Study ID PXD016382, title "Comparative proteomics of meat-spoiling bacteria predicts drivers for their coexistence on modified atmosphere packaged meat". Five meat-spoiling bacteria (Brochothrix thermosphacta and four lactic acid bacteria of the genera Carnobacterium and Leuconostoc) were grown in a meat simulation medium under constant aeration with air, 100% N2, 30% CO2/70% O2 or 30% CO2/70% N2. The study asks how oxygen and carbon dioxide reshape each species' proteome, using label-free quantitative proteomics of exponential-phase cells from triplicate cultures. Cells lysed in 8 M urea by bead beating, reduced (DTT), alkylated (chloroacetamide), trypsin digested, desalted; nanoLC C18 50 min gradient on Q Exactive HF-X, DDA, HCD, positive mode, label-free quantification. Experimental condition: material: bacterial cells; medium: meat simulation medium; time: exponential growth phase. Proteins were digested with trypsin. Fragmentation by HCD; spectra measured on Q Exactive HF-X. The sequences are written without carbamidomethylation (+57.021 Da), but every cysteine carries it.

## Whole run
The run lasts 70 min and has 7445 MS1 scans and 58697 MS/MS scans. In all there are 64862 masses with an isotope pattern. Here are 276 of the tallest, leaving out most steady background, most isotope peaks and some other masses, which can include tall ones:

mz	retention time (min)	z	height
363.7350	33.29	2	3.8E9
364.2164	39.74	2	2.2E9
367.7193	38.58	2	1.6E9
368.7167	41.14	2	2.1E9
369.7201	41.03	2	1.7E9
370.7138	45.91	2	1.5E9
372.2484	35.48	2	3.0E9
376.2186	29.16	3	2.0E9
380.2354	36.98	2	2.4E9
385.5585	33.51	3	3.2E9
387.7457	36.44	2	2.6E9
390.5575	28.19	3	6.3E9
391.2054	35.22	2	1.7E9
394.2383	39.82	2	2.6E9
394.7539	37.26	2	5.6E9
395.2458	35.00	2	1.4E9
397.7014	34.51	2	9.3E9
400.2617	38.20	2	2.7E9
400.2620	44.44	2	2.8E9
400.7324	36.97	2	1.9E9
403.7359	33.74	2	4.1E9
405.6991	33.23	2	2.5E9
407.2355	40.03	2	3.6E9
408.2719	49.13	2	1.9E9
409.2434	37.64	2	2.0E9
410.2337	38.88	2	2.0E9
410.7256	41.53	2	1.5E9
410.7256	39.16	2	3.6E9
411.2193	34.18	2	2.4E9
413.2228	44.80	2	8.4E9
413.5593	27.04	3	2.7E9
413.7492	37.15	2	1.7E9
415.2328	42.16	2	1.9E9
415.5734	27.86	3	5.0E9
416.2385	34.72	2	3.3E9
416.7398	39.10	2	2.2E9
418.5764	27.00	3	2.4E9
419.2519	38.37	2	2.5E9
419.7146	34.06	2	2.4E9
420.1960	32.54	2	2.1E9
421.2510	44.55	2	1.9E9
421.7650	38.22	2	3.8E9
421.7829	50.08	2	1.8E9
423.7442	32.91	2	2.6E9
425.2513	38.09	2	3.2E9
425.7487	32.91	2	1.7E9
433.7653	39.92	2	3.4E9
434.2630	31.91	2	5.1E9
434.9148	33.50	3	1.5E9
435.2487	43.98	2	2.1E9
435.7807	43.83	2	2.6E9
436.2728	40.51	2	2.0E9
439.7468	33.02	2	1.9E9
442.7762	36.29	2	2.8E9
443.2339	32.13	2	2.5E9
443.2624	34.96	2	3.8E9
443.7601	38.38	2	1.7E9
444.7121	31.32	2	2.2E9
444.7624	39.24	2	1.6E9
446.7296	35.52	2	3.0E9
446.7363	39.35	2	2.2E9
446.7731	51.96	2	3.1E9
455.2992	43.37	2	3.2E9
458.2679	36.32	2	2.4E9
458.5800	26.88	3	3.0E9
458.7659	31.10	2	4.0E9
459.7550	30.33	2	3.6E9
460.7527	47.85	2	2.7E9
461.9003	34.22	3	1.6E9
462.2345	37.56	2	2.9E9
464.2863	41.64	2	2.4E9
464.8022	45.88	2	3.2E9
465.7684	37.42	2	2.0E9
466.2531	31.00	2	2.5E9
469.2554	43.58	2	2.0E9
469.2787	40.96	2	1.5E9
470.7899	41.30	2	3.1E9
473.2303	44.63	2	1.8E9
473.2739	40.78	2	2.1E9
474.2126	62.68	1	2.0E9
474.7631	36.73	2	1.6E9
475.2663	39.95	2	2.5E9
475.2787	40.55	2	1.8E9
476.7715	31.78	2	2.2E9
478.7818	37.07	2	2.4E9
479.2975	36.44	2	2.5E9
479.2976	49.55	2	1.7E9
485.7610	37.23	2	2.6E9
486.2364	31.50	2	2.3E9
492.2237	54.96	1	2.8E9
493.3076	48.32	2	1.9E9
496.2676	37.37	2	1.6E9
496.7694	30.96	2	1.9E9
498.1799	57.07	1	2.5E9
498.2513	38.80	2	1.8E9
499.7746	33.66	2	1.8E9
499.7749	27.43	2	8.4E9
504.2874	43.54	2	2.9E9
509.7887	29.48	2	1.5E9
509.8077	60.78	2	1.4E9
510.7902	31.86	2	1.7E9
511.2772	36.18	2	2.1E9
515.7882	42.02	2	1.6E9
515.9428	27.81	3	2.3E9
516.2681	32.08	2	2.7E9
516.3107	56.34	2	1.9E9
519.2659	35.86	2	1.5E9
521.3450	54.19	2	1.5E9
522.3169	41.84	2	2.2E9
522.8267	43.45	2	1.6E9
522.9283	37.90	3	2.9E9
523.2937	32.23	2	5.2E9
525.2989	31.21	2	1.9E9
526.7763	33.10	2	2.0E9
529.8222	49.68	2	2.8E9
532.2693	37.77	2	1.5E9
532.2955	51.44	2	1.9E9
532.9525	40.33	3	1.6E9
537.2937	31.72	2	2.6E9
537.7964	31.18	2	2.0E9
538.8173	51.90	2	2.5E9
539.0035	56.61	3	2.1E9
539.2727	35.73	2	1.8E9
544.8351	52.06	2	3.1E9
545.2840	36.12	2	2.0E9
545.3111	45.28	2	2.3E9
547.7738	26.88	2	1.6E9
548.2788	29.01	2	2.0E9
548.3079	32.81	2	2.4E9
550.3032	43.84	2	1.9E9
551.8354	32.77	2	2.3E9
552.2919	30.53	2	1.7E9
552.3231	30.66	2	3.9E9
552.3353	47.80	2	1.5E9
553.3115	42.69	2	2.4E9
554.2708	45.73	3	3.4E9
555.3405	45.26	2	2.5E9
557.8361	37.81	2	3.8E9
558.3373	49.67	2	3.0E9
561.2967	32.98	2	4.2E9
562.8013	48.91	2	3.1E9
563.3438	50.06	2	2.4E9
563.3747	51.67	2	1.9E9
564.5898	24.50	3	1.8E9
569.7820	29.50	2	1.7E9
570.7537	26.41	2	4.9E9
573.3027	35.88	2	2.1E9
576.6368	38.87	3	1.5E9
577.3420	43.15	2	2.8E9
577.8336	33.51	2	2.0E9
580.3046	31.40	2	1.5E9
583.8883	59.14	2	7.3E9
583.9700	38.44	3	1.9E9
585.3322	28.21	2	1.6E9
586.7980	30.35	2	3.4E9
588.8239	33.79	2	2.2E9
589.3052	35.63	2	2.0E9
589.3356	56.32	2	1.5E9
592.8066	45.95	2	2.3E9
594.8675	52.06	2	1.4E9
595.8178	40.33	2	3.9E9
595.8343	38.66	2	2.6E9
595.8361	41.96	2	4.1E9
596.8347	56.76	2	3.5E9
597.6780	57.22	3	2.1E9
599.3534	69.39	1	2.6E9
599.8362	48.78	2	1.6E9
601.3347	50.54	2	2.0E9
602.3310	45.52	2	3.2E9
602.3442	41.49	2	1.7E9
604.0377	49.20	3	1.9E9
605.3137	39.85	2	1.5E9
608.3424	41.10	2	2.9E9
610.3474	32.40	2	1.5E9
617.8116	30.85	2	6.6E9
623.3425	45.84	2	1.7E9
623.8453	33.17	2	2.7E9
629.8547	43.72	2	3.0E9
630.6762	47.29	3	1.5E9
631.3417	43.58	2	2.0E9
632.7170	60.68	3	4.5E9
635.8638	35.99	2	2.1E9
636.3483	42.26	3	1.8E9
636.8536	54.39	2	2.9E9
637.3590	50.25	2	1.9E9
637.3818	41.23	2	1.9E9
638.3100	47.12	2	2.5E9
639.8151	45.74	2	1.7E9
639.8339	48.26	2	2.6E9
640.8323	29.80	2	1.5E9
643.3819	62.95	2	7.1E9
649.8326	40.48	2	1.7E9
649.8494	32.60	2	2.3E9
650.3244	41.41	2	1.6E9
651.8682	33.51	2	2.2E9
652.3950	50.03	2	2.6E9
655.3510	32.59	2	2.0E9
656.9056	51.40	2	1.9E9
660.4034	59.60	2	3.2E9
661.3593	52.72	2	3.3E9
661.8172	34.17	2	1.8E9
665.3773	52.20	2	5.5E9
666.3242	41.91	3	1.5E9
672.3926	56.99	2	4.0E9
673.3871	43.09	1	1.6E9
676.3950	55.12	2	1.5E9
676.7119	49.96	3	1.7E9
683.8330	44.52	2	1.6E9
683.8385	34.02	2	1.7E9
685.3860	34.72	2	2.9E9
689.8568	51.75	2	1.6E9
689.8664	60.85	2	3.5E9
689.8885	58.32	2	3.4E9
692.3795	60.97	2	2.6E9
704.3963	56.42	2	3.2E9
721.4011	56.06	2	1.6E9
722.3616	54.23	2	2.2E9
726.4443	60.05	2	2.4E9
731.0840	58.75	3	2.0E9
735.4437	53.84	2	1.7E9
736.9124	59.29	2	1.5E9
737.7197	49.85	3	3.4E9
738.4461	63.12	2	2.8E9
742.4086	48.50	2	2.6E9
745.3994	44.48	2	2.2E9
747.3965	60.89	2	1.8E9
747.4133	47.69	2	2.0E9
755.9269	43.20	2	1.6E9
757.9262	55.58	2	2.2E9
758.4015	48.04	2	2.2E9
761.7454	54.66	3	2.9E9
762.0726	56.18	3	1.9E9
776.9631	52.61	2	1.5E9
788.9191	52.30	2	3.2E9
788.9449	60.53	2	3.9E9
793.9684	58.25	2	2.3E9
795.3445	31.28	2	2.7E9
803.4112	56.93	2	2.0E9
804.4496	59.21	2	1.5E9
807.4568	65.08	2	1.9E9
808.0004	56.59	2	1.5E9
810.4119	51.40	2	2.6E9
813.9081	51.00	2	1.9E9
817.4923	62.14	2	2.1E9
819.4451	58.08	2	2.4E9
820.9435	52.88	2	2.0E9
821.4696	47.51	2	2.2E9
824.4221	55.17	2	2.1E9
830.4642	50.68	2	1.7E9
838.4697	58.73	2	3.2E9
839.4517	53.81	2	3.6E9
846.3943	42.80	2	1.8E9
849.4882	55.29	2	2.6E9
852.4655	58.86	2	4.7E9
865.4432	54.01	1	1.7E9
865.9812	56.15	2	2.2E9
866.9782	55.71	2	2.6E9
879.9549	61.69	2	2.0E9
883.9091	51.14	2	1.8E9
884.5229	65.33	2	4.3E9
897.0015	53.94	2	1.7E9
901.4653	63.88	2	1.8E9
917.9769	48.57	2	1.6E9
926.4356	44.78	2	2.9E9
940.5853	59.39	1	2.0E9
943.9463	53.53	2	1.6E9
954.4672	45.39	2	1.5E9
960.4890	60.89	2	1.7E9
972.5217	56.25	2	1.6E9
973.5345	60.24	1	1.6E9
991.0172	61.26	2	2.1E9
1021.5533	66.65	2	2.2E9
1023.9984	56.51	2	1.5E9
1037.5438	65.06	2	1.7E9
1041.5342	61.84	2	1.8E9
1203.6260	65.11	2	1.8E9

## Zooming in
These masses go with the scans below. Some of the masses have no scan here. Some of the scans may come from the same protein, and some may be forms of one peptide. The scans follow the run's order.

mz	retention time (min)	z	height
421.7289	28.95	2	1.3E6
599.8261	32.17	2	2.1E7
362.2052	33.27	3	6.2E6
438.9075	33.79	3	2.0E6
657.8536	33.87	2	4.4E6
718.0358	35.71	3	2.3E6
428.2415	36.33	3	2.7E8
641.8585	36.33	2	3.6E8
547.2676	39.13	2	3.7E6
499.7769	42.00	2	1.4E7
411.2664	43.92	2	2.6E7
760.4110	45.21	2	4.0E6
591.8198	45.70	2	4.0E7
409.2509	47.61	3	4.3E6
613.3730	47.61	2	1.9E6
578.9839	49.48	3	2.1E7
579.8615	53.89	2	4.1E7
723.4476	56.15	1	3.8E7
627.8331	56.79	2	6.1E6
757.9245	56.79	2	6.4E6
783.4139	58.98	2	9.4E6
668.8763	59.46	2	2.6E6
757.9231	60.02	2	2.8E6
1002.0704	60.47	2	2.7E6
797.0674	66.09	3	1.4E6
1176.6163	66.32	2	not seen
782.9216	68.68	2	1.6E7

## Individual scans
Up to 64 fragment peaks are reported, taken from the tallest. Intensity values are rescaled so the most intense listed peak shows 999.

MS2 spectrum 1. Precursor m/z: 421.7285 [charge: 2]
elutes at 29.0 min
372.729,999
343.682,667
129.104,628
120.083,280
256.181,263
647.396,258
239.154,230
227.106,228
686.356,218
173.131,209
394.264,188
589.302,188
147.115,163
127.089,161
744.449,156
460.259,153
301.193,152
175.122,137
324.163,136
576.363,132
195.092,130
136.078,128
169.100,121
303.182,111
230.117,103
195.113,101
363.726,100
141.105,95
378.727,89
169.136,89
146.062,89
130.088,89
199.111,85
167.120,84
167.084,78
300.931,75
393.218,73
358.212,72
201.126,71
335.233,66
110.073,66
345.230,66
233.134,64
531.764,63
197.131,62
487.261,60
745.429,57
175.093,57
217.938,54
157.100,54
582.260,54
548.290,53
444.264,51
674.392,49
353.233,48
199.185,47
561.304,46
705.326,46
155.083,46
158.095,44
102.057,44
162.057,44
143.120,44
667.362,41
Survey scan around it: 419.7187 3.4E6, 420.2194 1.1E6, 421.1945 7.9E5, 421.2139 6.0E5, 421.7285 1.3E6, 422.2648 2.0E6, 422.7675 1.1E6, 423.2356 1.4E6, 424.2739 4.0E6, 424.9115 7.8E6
Match: GVPEDVAR (secure)
Protein: Large ribosomal subunit protein uL16 (rplP, A0A1D2KCY3)
What each peak is:
102.057	imm E
129.104	a2
157.100	b2
158.095	y1-NH3
175.122	y1
343.682	y6 2+
345.230	y3
393.218	y7 2+
460.259	y4
589.302	y5
686.356	y6

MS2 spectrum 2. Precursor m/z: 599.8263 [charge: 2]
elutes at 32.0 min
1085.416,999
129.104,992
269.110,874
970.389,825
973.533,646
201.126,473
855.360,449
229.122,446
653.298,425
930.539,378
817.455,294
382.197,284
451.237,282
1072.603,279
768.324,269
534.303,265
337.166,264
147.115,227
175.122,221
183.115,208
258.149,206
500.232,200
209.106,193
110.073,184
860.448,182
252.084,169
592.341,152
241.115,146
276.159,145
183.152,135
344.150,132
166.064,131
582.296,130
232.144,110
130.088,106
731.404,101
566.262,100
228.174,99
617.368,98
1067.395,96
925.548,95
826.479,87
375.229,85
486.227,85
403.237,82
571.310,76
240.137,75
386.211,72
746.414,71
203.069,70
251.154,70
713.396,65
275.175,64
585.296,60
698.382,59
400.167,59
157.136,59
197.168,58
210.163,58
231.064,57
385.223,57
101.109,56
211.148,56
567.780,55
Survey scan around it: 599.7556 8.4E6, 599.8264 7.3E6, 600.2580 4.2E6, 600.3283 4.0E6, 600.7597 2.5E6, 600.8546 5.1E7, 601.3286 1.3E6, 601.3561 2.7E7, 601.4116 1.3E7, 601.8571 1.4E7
Match: MHLAETIQQK (secure)
Protein: DUF2785 domain-containing protein (CNY62_05780, A0A291BXL7)
What each peak is:
101.109	imm K
110.073	imm H
129.104	y1-H2O
130.088	y1-NH3
147.115	y1
241.115	a2
258.149	y2-NH3
269.110	b2
275.175	y2
382.197	b3
385.223	y3-H2O
386.211	y3-NH3
403.237	y3
451.237	int HLAE
534.303	y9 2+
617.368	y5
746.414	y6
817.455	y7
930.539	y8

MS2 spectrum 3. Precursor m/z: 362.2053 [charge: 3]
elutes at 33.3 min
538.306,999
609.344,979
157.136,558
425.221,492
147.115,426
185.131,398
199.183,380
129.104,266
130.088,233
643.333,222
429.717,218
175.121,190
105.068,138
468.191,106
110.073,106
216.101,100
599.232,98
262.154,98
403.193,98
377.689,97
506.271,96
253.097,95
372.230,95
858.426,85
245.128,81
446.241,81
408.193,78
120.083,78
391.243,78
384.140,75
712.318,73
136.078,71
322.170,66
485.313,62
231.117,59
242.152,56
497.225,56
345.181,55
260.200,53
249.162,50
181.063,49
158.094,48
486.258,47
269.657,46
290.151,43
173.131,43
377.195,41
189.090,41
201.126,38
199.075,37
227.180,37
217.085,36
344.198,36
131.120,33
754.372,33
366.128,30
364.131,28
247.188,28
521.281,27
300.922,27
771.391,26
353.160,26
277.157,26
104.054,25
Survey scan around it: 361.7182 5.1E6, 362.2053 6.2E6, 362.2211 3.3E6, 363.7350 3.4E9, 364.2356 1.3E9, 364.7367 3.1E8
Match: LISQHDMLK (secure)
Protein: ROK family transcriptional regulator (CNY62_12070, A0A1D2LVJ1)
What each peak is:
104.054	imm M
110.073	imm H
129.104	y1-H2O
130.088	y1-NH3
147.115	y1
199.183	a2
227.180	b2
245.128	y4-NH3 2+
260.200	y2
322.170	y5 2+
353.160	int SQH
377.195	y6-H2O 2+
377.689	y6-NH3 2+
384.140	int HDM
391.243	y3
429.717	y7 2+
468.191	int SQHD
486.258	y8 2+
497.225	int HDML
506.271	y4
643.333	y5
754.372	y6-NH3
771.391	y6
858.426	y7

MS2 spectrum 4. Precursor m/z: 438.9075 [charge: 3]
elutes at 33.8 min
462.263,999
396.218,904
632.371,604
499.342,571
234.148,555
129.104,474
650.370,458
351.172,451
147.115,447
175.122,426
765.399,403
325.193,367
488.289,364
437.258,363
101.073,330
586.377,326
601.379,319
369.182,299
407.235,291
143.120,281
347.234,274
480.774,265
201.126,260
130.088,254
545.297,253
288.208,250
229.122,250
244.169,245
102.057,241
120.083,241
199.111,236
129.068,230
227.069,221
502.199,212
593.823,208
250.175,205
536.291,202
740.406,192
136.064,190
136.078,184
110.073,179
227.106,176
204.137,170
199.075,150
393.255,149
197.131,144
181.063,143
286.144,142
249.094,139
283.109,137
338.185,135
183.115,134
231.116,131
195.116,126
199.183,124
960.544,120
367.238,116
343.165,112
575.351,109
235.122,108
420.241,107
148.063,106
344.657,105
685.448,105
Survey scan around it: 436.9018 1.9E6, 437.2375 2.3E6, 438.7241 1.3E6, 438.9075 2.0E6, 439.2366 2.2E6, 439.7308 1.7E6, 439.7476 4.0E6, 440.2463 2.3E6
Match: GAPEGW[Dioxidation]VSPVKR (probable)
Protein: Large ribosomal subunit protein uL16 (rplP, A0A1D2KCY3)
What each peak is:
101.073	a2
102.057	imm E
129.068	b2
175.122	y1
250.175	y4 2+
396.218	y10 3+
480.774	y8 2+
499.342	y4
536.291	y9-H2O 2+
545.297	y9 2+
586.377	y5
593.823	y10 2+
685.448	y6
960.544	y8

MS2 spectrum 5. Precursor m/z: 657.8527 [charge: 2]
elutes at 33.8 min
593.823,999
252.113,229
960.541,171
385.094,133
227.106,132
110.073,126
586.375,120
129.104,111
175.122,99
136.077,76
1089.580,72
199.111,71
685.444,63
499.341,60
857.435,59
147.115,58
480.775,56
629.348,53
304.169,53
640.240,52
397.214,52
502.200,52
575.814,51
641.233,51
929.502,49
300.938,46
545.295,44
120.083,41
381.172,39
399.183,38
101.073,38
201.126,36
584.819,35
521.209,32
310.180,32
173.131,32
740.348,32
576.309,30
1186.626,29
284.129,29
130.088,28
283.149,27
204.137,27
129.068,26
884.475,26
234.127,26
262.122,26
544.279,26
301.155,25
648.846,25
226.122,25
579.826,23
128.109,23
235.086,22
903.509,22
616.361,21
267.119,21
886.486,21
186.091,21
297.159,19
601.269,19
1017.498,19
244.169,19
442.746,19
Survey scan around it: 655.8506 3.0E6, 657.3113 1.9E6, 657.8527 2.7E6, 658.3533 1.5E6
Same neutral mass as scan 4, at another charge and at about the same time. Shared peaks include scan 4's y1, y4, y5, y6, y8, y8 2+, y9 2+ and y10 2+.
Match: GAPEGW[Dioxidation]VSPVKR (probable)
Protein: Large ribosomal subunit protein uL16 (rplP, A0A1D2KCY3)
What each peak is:
101.073	a2
129.068	b2
175.122	y1
199.111	int PE-CO
226.122	b3
227.106	int PE
284.129	int PEG
480.775	y8 2+
499.341	y4
502.200	int PEGW[Dioxidation]
545.295	y9 2+
584.819	y10-H2O 2+
586.375	y5
593.823	y10 2+
601.269	int PEGW[Dioxidation]V
629.348	y11 2+
648.846	precursor-H2O 2+
685.444	y6
886.486	y7-NH3
903.509	y7
960.541	y8
1089.580	y9
1186.626	y10

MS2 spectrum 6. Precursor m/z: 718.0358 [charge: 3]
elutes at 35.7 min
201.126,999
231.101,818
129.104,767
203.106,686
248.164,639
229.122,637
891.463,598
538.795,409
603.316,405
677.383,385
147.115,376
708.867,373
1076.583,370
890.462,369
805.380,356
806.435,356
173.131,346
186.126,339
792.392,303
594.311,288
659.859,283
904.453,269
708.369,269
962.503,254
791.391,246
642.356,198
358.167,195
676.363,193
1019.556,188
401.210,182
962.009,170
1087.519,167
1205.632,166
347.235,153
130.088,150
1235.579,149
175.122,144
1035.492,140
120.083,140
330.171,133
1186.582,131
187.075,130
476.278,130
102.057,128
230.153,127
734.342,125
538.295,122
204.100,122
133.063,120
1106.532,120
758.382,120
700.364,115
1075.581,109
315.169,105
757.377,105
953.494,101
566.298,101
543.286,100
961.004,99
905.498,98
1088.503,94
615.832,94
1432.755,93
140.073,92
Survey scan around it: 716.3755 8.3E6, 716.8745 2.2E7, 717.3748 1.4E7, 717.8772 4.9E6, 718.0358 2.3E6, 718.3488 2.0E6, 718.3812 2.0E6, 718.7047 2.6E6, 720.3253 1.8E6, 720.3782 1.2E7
Match: no confident match

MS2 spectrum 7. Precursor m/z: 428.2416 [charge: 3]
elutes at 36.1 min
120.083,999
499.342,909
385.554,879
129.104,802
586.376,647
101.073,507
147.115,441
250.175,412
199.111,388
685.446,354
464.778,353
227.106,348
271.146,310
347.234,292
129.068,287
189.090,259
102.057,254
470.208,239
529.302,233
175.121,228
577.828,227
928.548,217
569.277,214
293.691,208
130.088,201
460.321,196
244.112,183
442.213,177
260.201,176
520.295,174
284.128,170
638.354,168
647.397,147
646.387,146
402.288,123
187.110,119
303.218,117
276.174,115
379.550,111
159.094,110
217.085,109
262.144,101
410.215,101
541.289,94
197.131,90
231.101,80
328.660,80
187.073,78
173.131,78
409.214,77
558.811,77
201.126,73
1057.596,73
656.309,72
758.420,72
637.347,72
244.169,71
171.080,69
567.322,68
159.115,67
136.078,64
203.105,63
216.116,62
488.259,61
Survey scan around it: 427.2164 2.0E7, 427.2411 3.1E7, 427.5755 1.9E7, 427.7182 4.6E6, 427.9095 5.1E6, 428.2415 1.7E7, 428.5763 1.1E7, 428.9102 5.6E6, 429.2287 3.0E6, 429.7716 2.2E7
Compared with scan 5, this peptide measures about 31.99 Da lighter. Shared peaks include that scan's b2, y1, y4, y5 and y6. Shifted by that mass, divided by the ion's charge: that scan's y8 to 928.548, y8 2+ to 464.778, y9 to 1057.596, y9 2+ to 529.302, y10 2+ to 577.828.
Match: GAPEGWVSPVKR (secure)
Protein: Large ribosomal subunit protein uL16 (rplP, A0A1D2KCY3)
What each peak is:
101.073	a2
102.057	imm E
129.068	b2
159.094	imm W
175.121	y1
250.175	y4 2+
284.128	int PEG
293.691	y5 2+
303.218	y2
385.554	y10 3+
402.288	y3
464.778	y8 2+
470.208	int PEGW
499.342	y4
520.295	y9-H2O 2+
529.302	y9 2+
569.277	int PEGWV
577.828	y10 2+
586.376	y5
656.309	int PEGWVS
685.446	y6
928.548	y8
1057.596	y9

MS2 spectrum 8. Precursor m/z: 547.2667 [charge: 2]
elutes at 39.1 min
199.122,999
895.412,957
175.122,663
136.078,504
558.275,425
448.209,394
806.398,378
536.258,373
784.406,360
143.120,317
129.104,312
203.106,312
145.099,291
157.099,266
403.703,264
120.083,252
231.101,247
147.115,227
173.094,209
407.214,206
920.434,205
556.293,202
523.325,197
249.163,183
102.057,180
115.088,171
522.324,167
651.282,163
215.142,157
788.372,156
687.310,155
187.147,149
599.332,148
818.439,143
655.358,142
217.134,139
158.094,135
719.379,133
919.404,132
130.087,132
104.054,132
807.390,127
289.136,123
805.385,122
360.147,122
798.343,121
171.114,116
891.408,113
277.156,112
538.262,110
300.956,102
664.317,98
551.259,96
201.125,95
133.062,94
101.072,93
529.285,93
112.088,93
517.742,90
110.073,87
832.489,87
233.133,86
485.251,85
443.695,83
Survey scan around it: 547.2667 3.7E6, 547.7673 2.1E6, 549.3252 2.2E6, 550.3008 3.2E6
Match: [Acetyl]-RPFDETMR (secure)
Protein: UPF0297 protein BTBSAS_110044 (yrzL, A0A2X0QDE3)
What each peak is:
102.057	imm E
104.054	imm M
112.088	imm R-NH3
120.083	imm F
158.094	y1-NH3
175.122	y1
199.122	b1
203.106	int ET-CO
231.101	int ET
289.136	y2-NH3
407.214	y3
448.209	y7 2+
536.258	y4
538.262	precursor-H2O 2+
558.275	b4
651.282	y5
687.310	b5
788.372	b6
895.412	y7
919.404	b7

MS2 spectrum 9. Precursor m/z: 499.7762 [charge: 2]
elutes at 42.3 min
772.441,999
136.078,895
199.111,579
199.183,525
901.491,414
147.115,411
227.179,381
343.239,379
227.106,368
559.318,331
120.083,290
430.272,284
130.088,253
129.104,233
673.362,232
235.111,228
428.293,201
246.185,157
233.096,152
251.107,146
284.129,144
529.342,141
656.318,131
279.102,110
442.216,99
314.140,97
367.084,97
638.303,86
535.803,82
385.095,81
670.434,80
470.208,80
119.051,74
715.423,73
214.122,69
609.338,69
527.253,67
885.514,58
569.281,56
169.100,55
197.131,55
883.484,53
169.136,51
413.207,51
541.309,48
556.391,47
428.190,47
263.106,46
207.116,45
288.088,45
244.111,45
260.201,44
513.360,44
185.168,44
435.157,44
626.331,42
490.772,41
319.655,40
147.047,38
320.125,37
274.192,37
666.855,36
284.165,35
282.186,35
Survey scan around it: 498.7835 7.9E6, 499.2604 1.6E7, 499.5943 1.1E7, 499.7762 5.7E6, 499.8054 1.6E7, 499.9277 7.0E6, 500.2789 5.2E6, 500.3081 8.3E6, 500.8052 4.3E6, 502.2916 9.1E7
Match: PEGWVSPVK (secure)
Protein: Large ribosomal subunit protein uL16 (rplP, A0A1D2KCY3)
What each peak is:
129.104	y1-H2O
130.088	y1-NH3
147.115	y1
169.136	int PV-CO
197.131	int PV
199.111	a2
227.106	b2
244.111	int GW
246.185	y2
284.129	b3
284.165	int VSP
343.239	y3
430.272	y4
442.216	a4
470.208	b4
490.772	precursor-H2O 2+
529.342	y5
569.281	b5
638.303	b6-H2O
656.318	b6
715.423	y6
772.441	y7
883.484	y8-H2O
901.491	y8

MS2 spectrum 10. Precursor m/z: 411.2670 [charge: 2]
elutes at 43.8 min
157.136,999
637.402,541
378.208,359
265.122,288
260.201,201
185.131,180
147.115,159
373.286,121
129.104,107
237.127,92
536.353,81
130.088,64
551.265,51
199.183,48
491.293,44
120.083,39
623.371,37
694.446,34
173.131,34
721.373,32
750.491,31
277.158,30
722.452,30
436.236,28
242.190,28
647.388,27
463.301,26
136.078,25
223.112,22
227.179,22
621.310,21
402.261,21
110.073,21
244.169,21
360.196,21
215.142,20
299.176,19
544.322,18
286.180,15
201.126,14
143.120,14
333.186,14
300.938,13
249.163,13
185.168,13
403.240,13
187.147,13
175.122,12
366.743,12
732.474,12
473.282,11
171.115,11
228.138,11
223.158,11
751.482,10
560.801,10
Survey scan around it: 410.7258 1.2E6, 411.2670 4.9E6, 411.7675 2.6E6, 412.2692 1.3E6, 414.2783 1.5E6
Match: AITYLIK (secure)
Protein: DUF2785 domain-containing protein (CNY62_05780, A0A291BXL7)
What each peak is:
129.104	y1-H2O
130.088	y1-NH3
136.078	imm Y
147.115	y1
157.136	a2
185.131	b2
187.147	int IT-CO
199.183	int LI-CO
215.142	int IT
227.179	int LI
237.127	int TY-CO
242.190	y2-H2O
249.163	int YL-CO
260.201	y2
265.122	int TY
277.158	int YL
286.180	b3
360.196	int ITY-H2O
366.743	y6-H2O 2+
373.286	y3
378.208	int ITY
402.261	precursor-H2O 2+
491.293	int ITYL
536.353	y4
544.322	b5-H2O
637.402	y5
732.474	y6-H2O
750.491	y6

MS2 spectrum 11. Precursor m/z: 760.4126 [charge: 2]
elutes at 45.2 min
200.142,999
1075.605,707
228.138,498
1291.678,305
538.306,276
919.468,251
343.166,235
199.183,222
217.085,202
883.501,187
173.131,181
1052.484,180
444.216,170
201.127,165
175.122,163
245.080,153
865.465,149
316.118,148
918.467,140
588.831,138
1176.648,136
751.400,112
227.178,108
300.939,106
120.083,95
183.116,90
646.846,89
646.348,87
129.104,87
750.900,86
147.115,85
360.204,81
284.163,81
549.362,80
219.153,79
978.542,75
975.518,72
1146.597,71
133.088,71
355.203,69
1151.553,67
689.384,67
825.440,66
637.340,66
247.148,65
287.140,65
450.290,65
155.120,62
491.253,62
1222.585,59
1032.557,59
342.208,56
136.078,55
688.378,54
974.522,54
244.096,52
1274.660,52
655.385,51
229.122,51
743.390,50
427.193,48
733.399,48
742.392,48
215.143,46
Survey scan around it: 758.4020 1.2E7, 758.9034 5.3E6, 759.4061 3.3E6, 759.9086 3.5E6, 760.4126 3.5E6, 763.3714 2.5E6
Match: NIDTPLSNDVFKR picked at isotope +1 (secure)
Protein: DUF2785 domain-containing protein (CNY62_05780, A0A291BXL7)
What each peak is:
120.083	imm F
173.131	int LS-CO
175.122	y1
183.116	int LS-H2O
200.142	a2
201.127	int LS
217.085	int DT
219.153	int VF-CO
228.138	b2
229.122	int ID
247.148	int VF
343.166	b3
427.193	b4-NH3
444.216	b4
450.290	y3
538.306	y9 2+
549.362	y4
588.831	y10 2+
637.340	y11-H2O 2+
646.348	y11 2+
646.846	y11 2+ 13C
750.900	precursor-H2O 2+
751.400	precursor-NH3 2+
865.465	y7
1075.605	y9
1176.648	y10
1274.660	y11-NH3
1291.678	y11

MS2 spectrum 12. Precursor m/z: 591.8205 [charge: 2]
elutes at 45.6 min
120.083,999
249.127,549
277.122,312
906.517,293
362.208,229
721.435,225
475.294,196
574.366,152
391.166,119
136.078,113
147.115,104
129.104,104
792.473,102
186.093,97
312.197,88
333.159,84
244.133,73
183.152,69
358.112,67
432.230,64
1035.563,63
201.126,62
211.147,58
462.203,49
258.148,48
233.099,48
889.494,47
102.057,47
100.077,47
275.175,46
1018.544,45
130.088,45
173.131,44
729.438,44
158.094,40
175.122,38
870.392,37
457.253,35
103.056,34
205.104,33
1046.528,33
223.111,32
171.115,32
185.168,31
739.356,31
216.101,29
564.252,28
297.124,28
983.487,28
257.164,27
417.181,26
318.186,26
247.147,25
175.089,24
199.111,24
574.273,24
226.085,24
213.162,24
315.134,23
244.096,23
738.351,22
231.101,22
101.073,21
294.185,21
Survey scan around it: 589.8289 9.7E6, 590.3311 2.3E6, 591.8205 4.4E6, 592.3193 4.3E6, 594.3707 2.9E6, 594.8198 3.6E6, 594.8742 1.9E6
Match: FENAFVLSQK (secure)
Protein: DUF2785 domain-containing protein (CNY62_05780, A0A291BXL7)
What each peak is:
101.073	imm Q
102.057	imm E
120.083	imm F
129.104	y1-H2O
130.088	y1-NH3
147.115	y1
173.131	int LS-CO
185.168	int VL-CO
201.126	int LS
213.162	int VL
216.101	int SQ
226.085	int EN-H2O
244.096	int EN
247.147	int FV
249.127	a2
257.164	y2-H2O
258.148	y2-NH3
275.175	y2
277.122	b2
297.124	int ENA-H2O
315.134	int ENA
318.186	int AFV
333.159	int NAF
362.208	y3
391.166	b3
432.230	int NAFV
462.203	b4
475.294	y4
574.366	y5
721.435	y6
792.473	y7
889.494	y8-NH3
906.517	y8
1035.563	y9

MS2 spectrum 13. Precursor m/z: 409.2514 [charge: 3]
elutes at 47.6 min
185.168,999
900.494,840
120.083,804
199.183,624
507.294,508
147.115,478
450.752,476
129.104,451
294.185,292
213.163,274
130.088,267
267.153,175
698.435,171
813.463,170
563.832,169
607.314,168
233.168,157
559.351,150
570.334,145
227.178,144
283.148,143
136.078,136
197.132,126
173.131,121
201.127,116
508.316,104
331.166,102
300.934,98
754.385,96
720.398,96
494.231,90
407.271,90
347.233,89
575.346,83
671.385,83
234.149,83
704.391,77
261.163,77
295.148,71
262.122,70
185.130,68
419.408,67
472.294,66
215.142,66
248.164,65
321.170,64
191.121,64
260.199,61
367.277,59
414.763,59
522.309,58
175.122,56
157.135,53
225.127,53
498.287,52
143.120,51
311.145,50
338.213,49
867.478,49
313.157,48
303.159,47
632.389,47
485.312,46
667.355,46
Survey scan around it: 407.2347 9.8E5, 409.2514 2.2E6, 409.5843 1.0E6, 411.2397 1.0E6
Match: VLISDKYLFK (secure)
Protein: DUF2785 domain-containing protein (CNY62_05780, A0A291BXL7)
What each peak is:
120.083	imm F
129.104	y1-H2O
130.088	y1-NH3
136.078	imm Y
147.115	y1
173.131	int IS-CO
185.168	a2
199.183	int LI-CO
201.127	int IS
213.163	b2
227.178	int LI
233.168	int LF-CO
261.163	int LF
294.185	y2
313.157	int SDK-H2O
331.166	int SDK
407.271	y3
450.752	y7 2+
494.231	int SDKY
498.287	y8-H2O 2+
507.294	y8 2+
563.832	y9 2+
570.334	y4
698.435	y5
813.463	y6
900.494	y7

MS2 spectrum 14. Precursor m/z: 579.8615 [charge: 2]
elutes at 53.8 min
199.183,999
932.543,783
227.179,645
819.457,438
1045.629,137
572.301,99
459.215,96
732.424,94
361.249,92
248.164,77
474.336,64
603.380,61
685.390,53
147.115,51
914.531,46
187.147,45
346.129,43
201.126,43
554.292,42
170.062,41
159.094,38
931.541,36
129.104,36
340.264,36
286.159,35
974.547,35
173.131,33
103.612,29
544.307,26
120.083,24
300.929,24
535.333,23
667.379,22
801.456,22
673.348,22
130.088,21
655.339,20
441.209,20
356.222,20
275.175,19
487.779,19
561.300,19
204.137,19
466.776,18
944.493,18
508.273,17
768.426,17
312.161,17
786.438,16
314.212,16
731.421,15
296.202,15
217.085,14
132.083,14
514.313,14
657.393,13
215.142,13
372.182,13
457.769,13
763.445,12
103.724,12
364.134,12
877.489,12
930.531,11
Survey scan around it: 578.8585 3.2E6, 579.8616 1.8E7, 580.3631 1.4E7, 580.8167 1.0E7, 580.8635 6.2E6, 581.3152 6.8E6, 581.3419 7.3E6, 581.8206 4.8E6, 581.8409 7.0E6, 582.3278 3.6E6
Match: ILLSEELLTK (secure)
Protein: DUF2785 domain-containing protein (CNY62_05780, A0A291BXL7)
What each peak is:
129.104	y1-H2O
130.088	y1-NH3
147.115	y1
173.131	int LS-CO
187.147	int LT-CO
199.183	a2
201.126	int LS
215.142	int LT
217.085	int SE
227.179	b2
248.164	y2
296.202	int LLS-H2O
314.212	int LLS
340.264	b3
346.129	int SEE
356.222	int ELL
361.249	y3
372.182	int EEL
457.769	y8-H2O 2+
459.215	int LSEE
466.776	y8 2+
474.336	y4
514.313	y9-H2O 2+
603.380	y5
657.393	a6
667.379	b6-H2O
685.390	b6
732.424	y6
819.457	y7
914.531	y8-H2O
932.543	y8
1045.629	y9
Apparently also in the isolation window: WPNDIFIAGK (2+, m/z 580.82): y2 204.137, y3 275.175, y5 535.333, y7 763.445, y8 877.489, y9 974.547

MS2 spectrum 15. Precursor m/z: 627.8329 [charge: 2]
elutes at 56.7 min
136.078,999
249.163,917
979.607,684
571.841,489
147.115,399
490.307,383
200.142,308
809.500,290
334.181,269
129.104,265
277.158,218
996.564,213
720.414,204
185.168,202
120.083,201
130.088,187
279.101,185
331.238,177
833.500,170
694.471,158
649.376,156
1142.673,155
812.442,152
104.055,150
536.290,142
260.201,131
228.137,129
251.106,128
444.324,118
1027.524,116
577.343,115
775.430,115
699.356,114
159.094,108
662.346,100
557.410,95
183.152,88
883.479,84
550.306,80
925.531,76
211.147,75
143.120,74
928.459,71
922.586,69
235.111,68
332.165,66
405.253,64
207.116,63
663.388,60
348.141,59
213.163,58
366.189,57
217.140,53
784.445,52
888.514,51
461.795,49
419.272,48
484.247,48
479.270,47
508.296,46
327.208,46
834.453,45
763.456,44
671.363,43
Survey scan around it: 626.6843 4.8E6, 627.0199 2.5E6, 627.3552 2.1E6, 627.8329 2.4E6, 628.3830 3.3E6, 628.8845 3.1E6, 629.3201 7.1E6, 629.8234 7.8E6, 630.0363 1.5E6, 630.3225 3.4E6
Match: NIVAEMLSYSK (probable)
Protein: ROK family transcriptional regulator (CNY62_12070, A0A1D2LVJ1)
What each peak is:
104.055	imm M
129.104	y1-H2O
130.088	y1-NH3
136.078	imm Y
147.115	y1
200.142	a2
228.137	b2
327.208	b3
484.247	y4
928.459	y8
1027.524	y9

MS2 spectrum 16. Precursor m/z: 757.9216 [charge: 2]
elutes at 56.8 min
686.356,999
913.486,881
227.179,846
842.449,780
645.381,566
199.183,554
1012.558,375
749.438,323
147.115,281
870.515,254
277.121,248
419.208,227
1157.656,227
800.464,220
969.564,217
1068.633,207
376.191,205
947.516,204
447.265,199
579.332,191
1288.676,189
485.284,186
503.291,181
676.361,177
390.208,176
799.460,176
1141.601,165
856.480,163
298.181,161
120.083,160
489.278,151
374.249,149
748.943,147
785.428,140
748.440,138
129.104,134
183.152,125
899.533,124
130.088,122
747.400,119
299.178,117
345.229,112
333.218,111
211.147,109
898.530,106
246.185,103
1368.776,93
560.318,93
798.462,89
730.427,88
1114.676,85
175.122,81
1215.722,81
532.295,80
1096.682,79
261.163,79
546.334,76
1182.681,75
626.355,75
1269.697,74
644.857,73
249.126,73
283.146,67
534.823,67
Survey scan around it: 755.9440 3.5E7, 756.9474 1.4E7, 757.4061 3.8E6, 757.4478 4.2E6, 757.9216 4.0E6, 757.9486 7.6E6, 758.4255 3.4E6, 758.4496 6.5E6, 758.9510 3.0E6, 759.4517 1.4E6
Compared with scan 1, the neutral mass is about 672.39 Da heavier. The peaks in common include that scan's y1, y3 and y6.
Match: ILFEVAGVPEDVAR (probable)
Protein: Large ribosomal subunit protein uL16 (rplP, A0A1D2KCY3)
What each peak is:
120.083	imm F
175.122	y1
199.183	a2
227.179	b2
249.126	int FE-CO
261.163	int LF
277.121	int FE
345.229	y3
374.249	b3
376.191	int FEV
390.208	int LFE
485.284	b4-H2O
489.278	int LFEV
503.291	b4
686.356	y6
730.427	b7
785.428	y7
842.449	y8
913.486	y9
1012.558	y10
1141.601	y11
1269.697	b12
1288.676	y12
Apparently also in the isolation window: RFDLIPNLVNSVK (2+, m/z 757.95): y1 147.115, y2 246.185, y3 333.218, b3 419.208, y4 447.265, b4 532.295, y5 546.334, b5 645.381, b7 856.480, y8 870.515, b8 969.564, b9 1068.633, y10 1096.682, b10 1182.681, b12 1368.776

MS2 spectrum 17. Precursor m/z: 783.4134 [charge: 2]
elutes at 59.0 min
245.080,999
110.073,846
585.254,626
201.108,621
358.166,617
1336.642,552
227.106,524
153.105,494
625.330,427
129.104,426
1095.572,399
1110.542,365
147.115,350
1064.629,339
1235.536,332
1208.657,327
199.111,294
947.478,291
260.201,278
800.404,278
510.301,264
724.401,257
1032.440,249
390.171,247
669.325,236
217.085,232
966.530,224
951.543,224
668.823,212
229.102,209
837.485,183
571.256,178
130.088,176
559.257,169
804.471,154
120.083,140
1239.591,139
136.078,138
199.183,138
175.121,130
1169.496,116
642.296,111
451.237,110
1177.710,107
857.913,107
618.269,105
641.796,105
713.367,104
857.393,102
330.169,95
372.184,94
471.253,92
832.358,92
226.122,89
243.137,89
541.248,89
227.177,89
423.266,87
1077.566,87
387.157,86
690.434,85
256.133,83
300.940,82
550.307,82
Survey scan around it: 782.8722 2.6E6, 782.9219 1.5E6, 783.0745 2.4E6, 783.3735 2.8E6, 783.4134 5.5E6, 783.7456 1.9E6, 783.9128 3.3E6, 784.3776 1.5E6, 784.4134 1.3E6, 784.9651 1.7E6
Match: DEIIEELVN[Deamidated]SYLK (secure)
Protein: UPF0297 protein BTBSAS_110044 (yrzL, A0A2X0QDE3)
What each peak is:
129.104	y1-H2O
130.088	y1-NH3
136.078	imm Y
147.115	y1
217.085	a2
245.080	b2
260.201	y2
330.169	a3
358.166	b3
372.184	int IEE
423.266	y3
471.253	b4
510.301	y4
625.330	y5
724.401	y6
837.485	y7
966.530	y8
1077.566	y9-H2O
1095.572	y9
1208.657	y10

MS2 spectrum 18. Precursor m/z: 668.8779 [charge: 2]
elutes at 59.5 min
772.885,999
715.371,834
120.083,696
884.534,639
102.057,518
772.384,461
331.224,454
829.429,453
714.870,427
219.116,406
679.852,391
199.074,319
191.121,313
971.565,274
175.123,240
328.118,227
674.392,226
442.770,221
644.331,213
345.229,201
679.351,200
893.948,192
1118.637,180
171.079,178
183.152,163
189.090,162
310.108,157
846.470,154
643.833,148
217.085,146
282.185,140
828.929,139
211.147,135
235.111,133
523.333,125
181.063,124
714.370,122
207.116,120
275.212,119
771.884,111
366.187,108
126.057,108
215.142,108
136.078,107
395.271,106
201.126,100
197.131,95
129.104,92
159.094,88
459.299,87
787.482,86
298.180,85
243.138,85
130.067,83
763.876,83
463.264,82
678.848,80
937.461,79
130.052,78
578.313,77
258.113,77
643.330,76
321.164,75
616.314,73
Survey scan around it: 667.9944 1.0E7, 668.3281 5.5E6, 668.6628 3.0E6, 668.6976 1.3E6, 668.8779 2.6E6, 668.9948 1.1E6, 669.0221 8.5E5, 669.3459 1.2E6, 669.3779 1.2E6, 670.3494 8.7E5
Match: FAFSPITIDGLR (secure)
Protein: ROK family transcriptional regulator (CNY62_12070, A0A1D2LVJ1)
What each peak is:
120.083	imm F
175.123	y1
191.121	a2
219.116	b2
298.180	int SPI
345.229	y3
366.187	b3
442.770	y8 2+
674.392	y6
787.482	y7
884.534	y8
971.565	y9
1118.637	y10

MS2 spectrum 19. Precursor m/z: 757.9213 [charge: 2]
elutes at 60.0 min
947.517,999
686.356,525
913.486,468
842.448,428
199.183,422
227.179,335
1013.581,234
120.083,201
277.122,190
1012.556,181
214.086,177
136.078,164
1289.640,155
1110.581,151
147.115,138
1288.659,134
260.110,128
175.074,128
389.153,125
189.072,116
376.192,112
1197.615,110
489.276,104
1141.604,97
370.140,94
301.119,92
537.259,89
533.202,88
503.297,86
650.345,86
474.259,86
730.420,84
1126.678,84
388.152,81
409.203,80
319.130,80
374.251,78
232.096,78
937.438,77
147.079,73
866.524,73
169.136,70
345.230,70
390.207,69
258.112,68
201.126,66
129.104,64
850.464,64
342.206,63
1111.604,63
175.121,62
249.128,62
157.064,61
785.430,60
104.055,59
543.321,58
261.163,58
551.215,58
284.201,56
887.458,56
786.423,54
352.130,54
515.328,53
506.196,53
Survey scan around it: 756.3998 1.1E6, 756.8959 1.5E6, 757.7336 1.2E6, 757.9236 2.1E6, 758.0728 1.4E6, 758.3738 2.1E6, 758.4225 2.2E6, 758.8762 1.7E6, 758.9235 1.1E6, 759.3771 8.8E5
Same precursor as scan 16, but 3 min later. The peaks in common include that scan's y1, y3, y6, y7, y8, y9, y10 and y11.
Match: ILFEVAGVPEDVAR (probable)
Protein: Large ribosomal subunit protein uL16 (rplP, A0A1D2KCY3)
What each peak is:
120.083	imm F
175.121	y1
199.183	a2
227.179	b2
345.230	y3
374.251	b3
376.192	int FEV
390.207	int LFE
489.276	int LFEV
503.297	b4
686.356	y6
730.420	b7
785.430	y7
842.448	y8
913.486	y9
1012.556	y10
1141.604	y11

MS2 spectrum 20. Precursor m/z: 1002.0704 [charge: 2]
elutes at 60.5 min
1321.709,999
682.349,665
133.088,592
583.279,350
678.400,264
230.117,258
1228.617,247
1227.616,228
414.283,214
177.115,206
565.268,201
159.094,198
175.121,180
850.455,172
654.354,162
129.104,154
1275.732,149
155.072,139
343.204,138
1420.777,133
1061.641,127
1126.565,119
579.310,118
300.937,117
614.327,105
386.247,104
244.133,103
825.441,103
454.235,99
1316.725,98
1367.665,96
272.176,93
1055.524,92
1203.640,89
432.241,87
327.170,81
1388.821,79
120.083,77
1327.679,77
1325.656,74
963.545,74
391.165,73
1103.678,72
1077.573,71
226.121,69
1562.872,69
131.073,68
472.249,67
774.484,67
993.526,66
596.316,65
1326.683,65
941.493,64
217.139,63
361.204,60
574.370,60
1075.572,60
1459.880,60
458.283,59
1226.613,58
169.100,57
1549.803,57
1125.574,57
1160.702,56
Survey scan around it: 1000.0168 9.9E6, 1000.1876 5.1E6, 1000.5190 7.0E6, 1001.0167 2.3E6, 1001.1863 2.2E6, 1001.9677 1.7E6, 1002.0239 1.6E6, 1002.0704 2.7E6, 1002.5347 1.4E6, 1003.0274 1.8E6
Match: TQLAEAIDVSTVTVNTLVK picked at isotope +1 (probable)
Protein: ROK family transcriptional regulator (CNY62_12070, A0A1D2LVJ1)
What each peak is:
129.104	y1-H2O
230.117	b2
343.204	b3
574.370	y5
596.316	b6-H2O
614.327	b6
774.484	y7
941.493	b9
1061.641	y10
1160.702	y11
1275.732	y12
1388.821	y13

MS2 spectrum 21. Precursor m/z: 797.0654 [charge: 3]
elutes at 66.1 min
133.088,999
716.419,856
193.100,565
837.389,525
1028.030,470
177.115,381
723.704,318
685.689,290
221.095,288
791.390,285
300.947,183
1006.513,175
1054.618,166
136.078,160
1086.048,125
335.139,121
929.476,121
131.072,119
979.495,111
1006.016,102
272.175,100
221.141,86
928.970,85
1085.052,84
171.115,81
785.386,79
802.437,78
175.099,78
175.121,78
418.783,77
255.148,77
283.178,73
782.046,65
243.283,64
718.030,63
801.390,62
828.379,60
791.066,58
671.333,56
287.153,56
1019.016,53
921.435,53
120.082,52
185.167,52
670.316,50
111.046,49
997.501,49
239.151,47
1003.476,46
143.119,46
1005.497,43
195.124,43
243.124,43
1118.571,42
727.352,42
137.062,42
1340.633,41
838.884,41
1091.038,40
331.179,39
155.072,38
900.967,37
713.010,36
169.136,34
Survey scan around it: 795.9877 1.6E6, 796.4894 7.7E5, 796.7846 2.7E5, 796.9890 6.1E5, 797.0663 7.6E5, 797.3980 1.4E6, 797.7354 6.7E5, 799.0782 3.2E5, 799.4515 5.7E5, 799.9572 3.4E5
Match: GYNPTGQIVGYLLSGDPAYIPR with a calcium ion in place of two protons (+37.947 Da); the site is not settled (uncertain)
Protein: UPF0297 protein BTBSAS_110044 (yrzL, A0A2X0QDE3), if the peptide is right
What each peak is:
136.078	imm Y
175.121	y1
193.100	a2
221.095	b2
255.148	y2-NH3
272.175	y2
335.139	b3
685.689	y19 3+
716.419	y6
723.704	y20 3+
791.066	precursor-H2O 3+
791.390	precursor-NH3 3+
928.970	y17 2+
929.476	y17 2+ 13C
979.495	y18 2+
1019.016	y19-H2O 2+
1028.030	y19 2+
1085.052	y20 2+

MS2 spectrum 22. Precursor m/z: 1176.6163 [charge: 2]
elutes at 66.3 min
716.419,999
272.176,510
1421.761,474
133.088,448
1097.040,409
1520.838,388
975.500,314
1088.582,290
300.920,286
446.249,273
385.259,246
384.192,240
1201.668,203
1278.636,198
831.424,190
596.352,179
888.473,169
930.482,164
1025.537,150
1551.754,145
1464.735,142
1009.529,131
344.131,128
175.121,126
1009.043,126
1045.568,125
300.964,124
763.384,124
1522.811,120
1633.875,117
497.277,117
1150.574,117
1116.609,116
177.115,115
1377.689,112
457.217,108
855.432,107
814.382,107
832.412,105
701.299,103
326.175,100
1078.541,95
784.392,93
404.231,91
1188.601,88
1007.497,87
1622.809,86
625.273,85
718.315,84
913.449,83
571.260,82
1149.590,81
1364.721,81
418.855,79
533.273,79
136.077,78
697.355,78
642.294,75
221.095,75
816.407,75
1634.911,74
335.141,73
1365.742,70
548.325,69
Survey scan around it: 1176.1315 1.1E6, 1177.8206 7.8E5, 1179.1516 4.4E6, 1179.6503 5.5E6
Match: GYNPTGQIVGYLLSGDPAYIPR picked at isotope +1 (probable)
Protein: UPF0297 protein BTBSAS_110044 (yrzL, A0A2X0QDE3)
What each peak is:
136.077	imm Y
175.121	y1
221.095	b2
272.176	y2
335.141	b3
384.192	int PTGQ
385.259	y3
497.277	int PTGQI
548.325	y4
701.299	b7-NH3
716.419	y6
718.315	b7
814.382	b8-NH3
831.424	y7
888.473	y8
913.449	b9-NH3
930.482	b9
975.500	y9
1009.043	y19 2+
1088.582	y10
1150.574	b11
1201.668	y11
1364.721	y12
1421.761	y13
1520.838	y14
1633.875	y15

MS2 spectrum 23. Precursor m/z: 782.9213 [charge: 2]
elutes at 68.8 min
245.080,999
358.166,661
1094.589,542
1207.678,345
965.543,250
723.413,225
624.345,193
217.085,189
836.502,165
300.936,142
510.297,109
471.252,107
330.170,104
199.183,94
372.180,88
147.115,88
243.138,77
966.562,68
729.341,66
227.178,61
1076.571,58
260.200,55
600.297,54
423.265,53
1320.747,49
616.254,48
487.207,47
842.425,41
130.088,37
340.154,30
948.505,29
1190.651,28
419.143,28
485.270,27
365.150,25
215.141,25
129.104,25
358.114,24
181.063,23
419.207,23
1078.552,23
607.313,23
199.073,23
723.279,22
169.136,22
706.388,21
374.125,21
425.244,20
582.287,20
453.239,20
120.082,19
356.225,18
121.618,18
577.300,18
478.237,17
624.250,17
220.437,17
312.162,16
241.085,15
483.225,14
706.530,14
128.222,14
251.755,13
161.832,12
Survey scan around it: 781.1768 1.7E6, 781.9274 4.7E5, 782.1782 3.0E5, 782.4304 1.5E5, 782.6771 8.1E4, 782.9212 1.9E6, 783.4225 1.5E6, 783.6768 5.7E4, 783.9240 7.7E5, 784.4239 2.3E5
Against scan 17, the neutral mass is about 0.98 Da lighter. Recurring here: that scan's b2, b3, b4, y1, y2, y3 and y4. Shifted by that mass: that scan's y5 to 624.345, y6 to 723.413, y7 to 836.502, y8 to 965.543, y9 to 1094.589.
Match: DEIIEELVNSYLK (secure)
Protein: UPF0297 protein BTBSAS_110044 (yrzL, A0A2X0QDE3)
What each peak is:
129.104	y1-H2O
130.088	y1-NH3
147.115	y1
199.183	int II-CO
215.141	int EI-CO
217.085	a2
227.178	int II
243.138	int EI
245.080	b2
260.200	y2
330.170	a3
340.154	b3-H2O
356.225	int EII
358.166	b3
365.150	int NSY
372.180	int IEE
423.265	y3
453.239	b4-H2O
471.252	b4
478.237	int NSYL
485.270	int EIIE
510.297	y4
582.287	b5-H2O
600.297	b5
607.313	y5-NH3
624.345	y5
706.388	y6-NH3
723.413	y6
729.341	b6
836.502	y7
842.425	b7
965.543	y8
1076.571	y9-H2O
1094.589	y9
1190.651	y10-NH3
1207.678	y10
1320.747	y11

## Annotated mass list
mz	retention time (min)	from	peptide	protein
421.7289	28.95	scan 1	GVPEDVAR	rplP
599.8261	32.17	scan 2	MHLAETIQQK	DUF2785 domain-containing protein (A0A291BXL7)
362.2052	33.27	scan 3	LISQHDMLK	ROK family transcriptional regulator (A0A1D2LVJ1)
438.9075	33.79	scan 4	GAPEGW[Dioxidation]VSPVKR	rplP
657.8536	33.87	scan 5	GAPEGW[Dioxidation]VSPVKR	rplP
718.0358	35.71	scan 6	unassigned	-
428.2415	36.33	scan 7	GAPEGWVSPVKR	rplP
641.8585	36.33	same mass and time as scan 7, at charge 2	GAPEGWVSPVKR	rplP
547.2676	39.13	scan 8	[Acetyl]-RPFDETMR	yrzL
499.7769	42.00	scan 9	PEGWVSPVK	rplP
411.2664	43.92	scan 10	AITYLIK	DUF2785 domain-containing protein (A0A291BXL7)
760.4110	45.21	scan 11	NIDTPLSNDVFKR picked at isotope +1	DUF2785 domain-containing protein (A0A291BXL7)
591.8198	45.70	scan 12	FENAFVLSQK	DUF2785 domain-containing protein (A0A291BXL7)
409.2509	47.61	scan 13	VLISDKYLFK	DUF2785 domain-containing protein (A0A291BXL7)
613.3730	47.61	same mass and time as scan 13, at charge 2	VLISDKYLFK	DUF2785 domain-containing protein (A0A291BXL7)
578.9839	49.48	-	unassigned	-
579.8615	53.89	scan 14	ILLSEELLTK	DUF2785 domain-containing protein (A0A291BXL7)
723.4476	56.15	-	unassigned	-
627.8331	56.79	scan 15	NIVAEMLSYSK	ROK family transcriptional regulator (A0A1D2LVJ1)
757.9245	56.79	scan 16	ILFEVAGVPEDVAR	rplP
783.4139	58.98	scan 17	DEIIEELVN[Deamidated]SYLK	yrzL
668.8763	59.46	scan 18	FAFSPITIDGLR	ROK family transcriptional regulator (A0A1D2LVJ1)
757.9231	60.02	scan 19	ILFEVAGVPEDVAR	rplP
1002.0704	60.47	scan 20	TQLAEAIDVSTVTVNTLVK picked at isotope +1	ROK family transcriptional regulator (A0A1D2LVJ1)
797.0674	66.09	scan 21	GYNPTGQIVGYLLSGDPAYIPR with a calcium ion in place of two protons (+37.947 Da) (unlocalised) (only a guess)	yrzL, if the peptide is right
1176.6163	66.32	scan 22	GYNPTGQIVGYLLSGDPAYIPR picked at isotope +1	yrzL
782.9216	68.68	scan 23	DEIIEELVNSYLK	yrzL

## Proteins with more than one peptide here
- Scans 1, 4, 5, 7, 9, 16 and 19: 4 peptides of Large ribosomal subunit protein uL16 (rplP, A0A1D2KCY3). These scans cover residues 88-99 and 102-115 of its 144 residues.
- Scans 2, 10, 11, 12, 13 and 14: 6 peptides of DUF2785 domain-containing protein (CNY62_05780, A0A291BXL7). These scans cover residues 20-29, 90-112, 192-201, 220-226 and 263-272 of its 277 residues.
- Scans 3, 15, 18 and 20: 4 peptides of ROK family transcriptional regulator (CNY62_12070, A0A1D2LVJ1). These scans cover residues 29-47, 112-134 and 287-295 of its 328 residues.
- Scans 8, 17, 22 and 23: 3 peptides of UPF0297 protein BTBSAS_110044 (yrzL, A0A2X0QDE3). These scans cover residues 3-10, 37-58 and 72-84 of its 90 residues. Scan 21 may belong here too.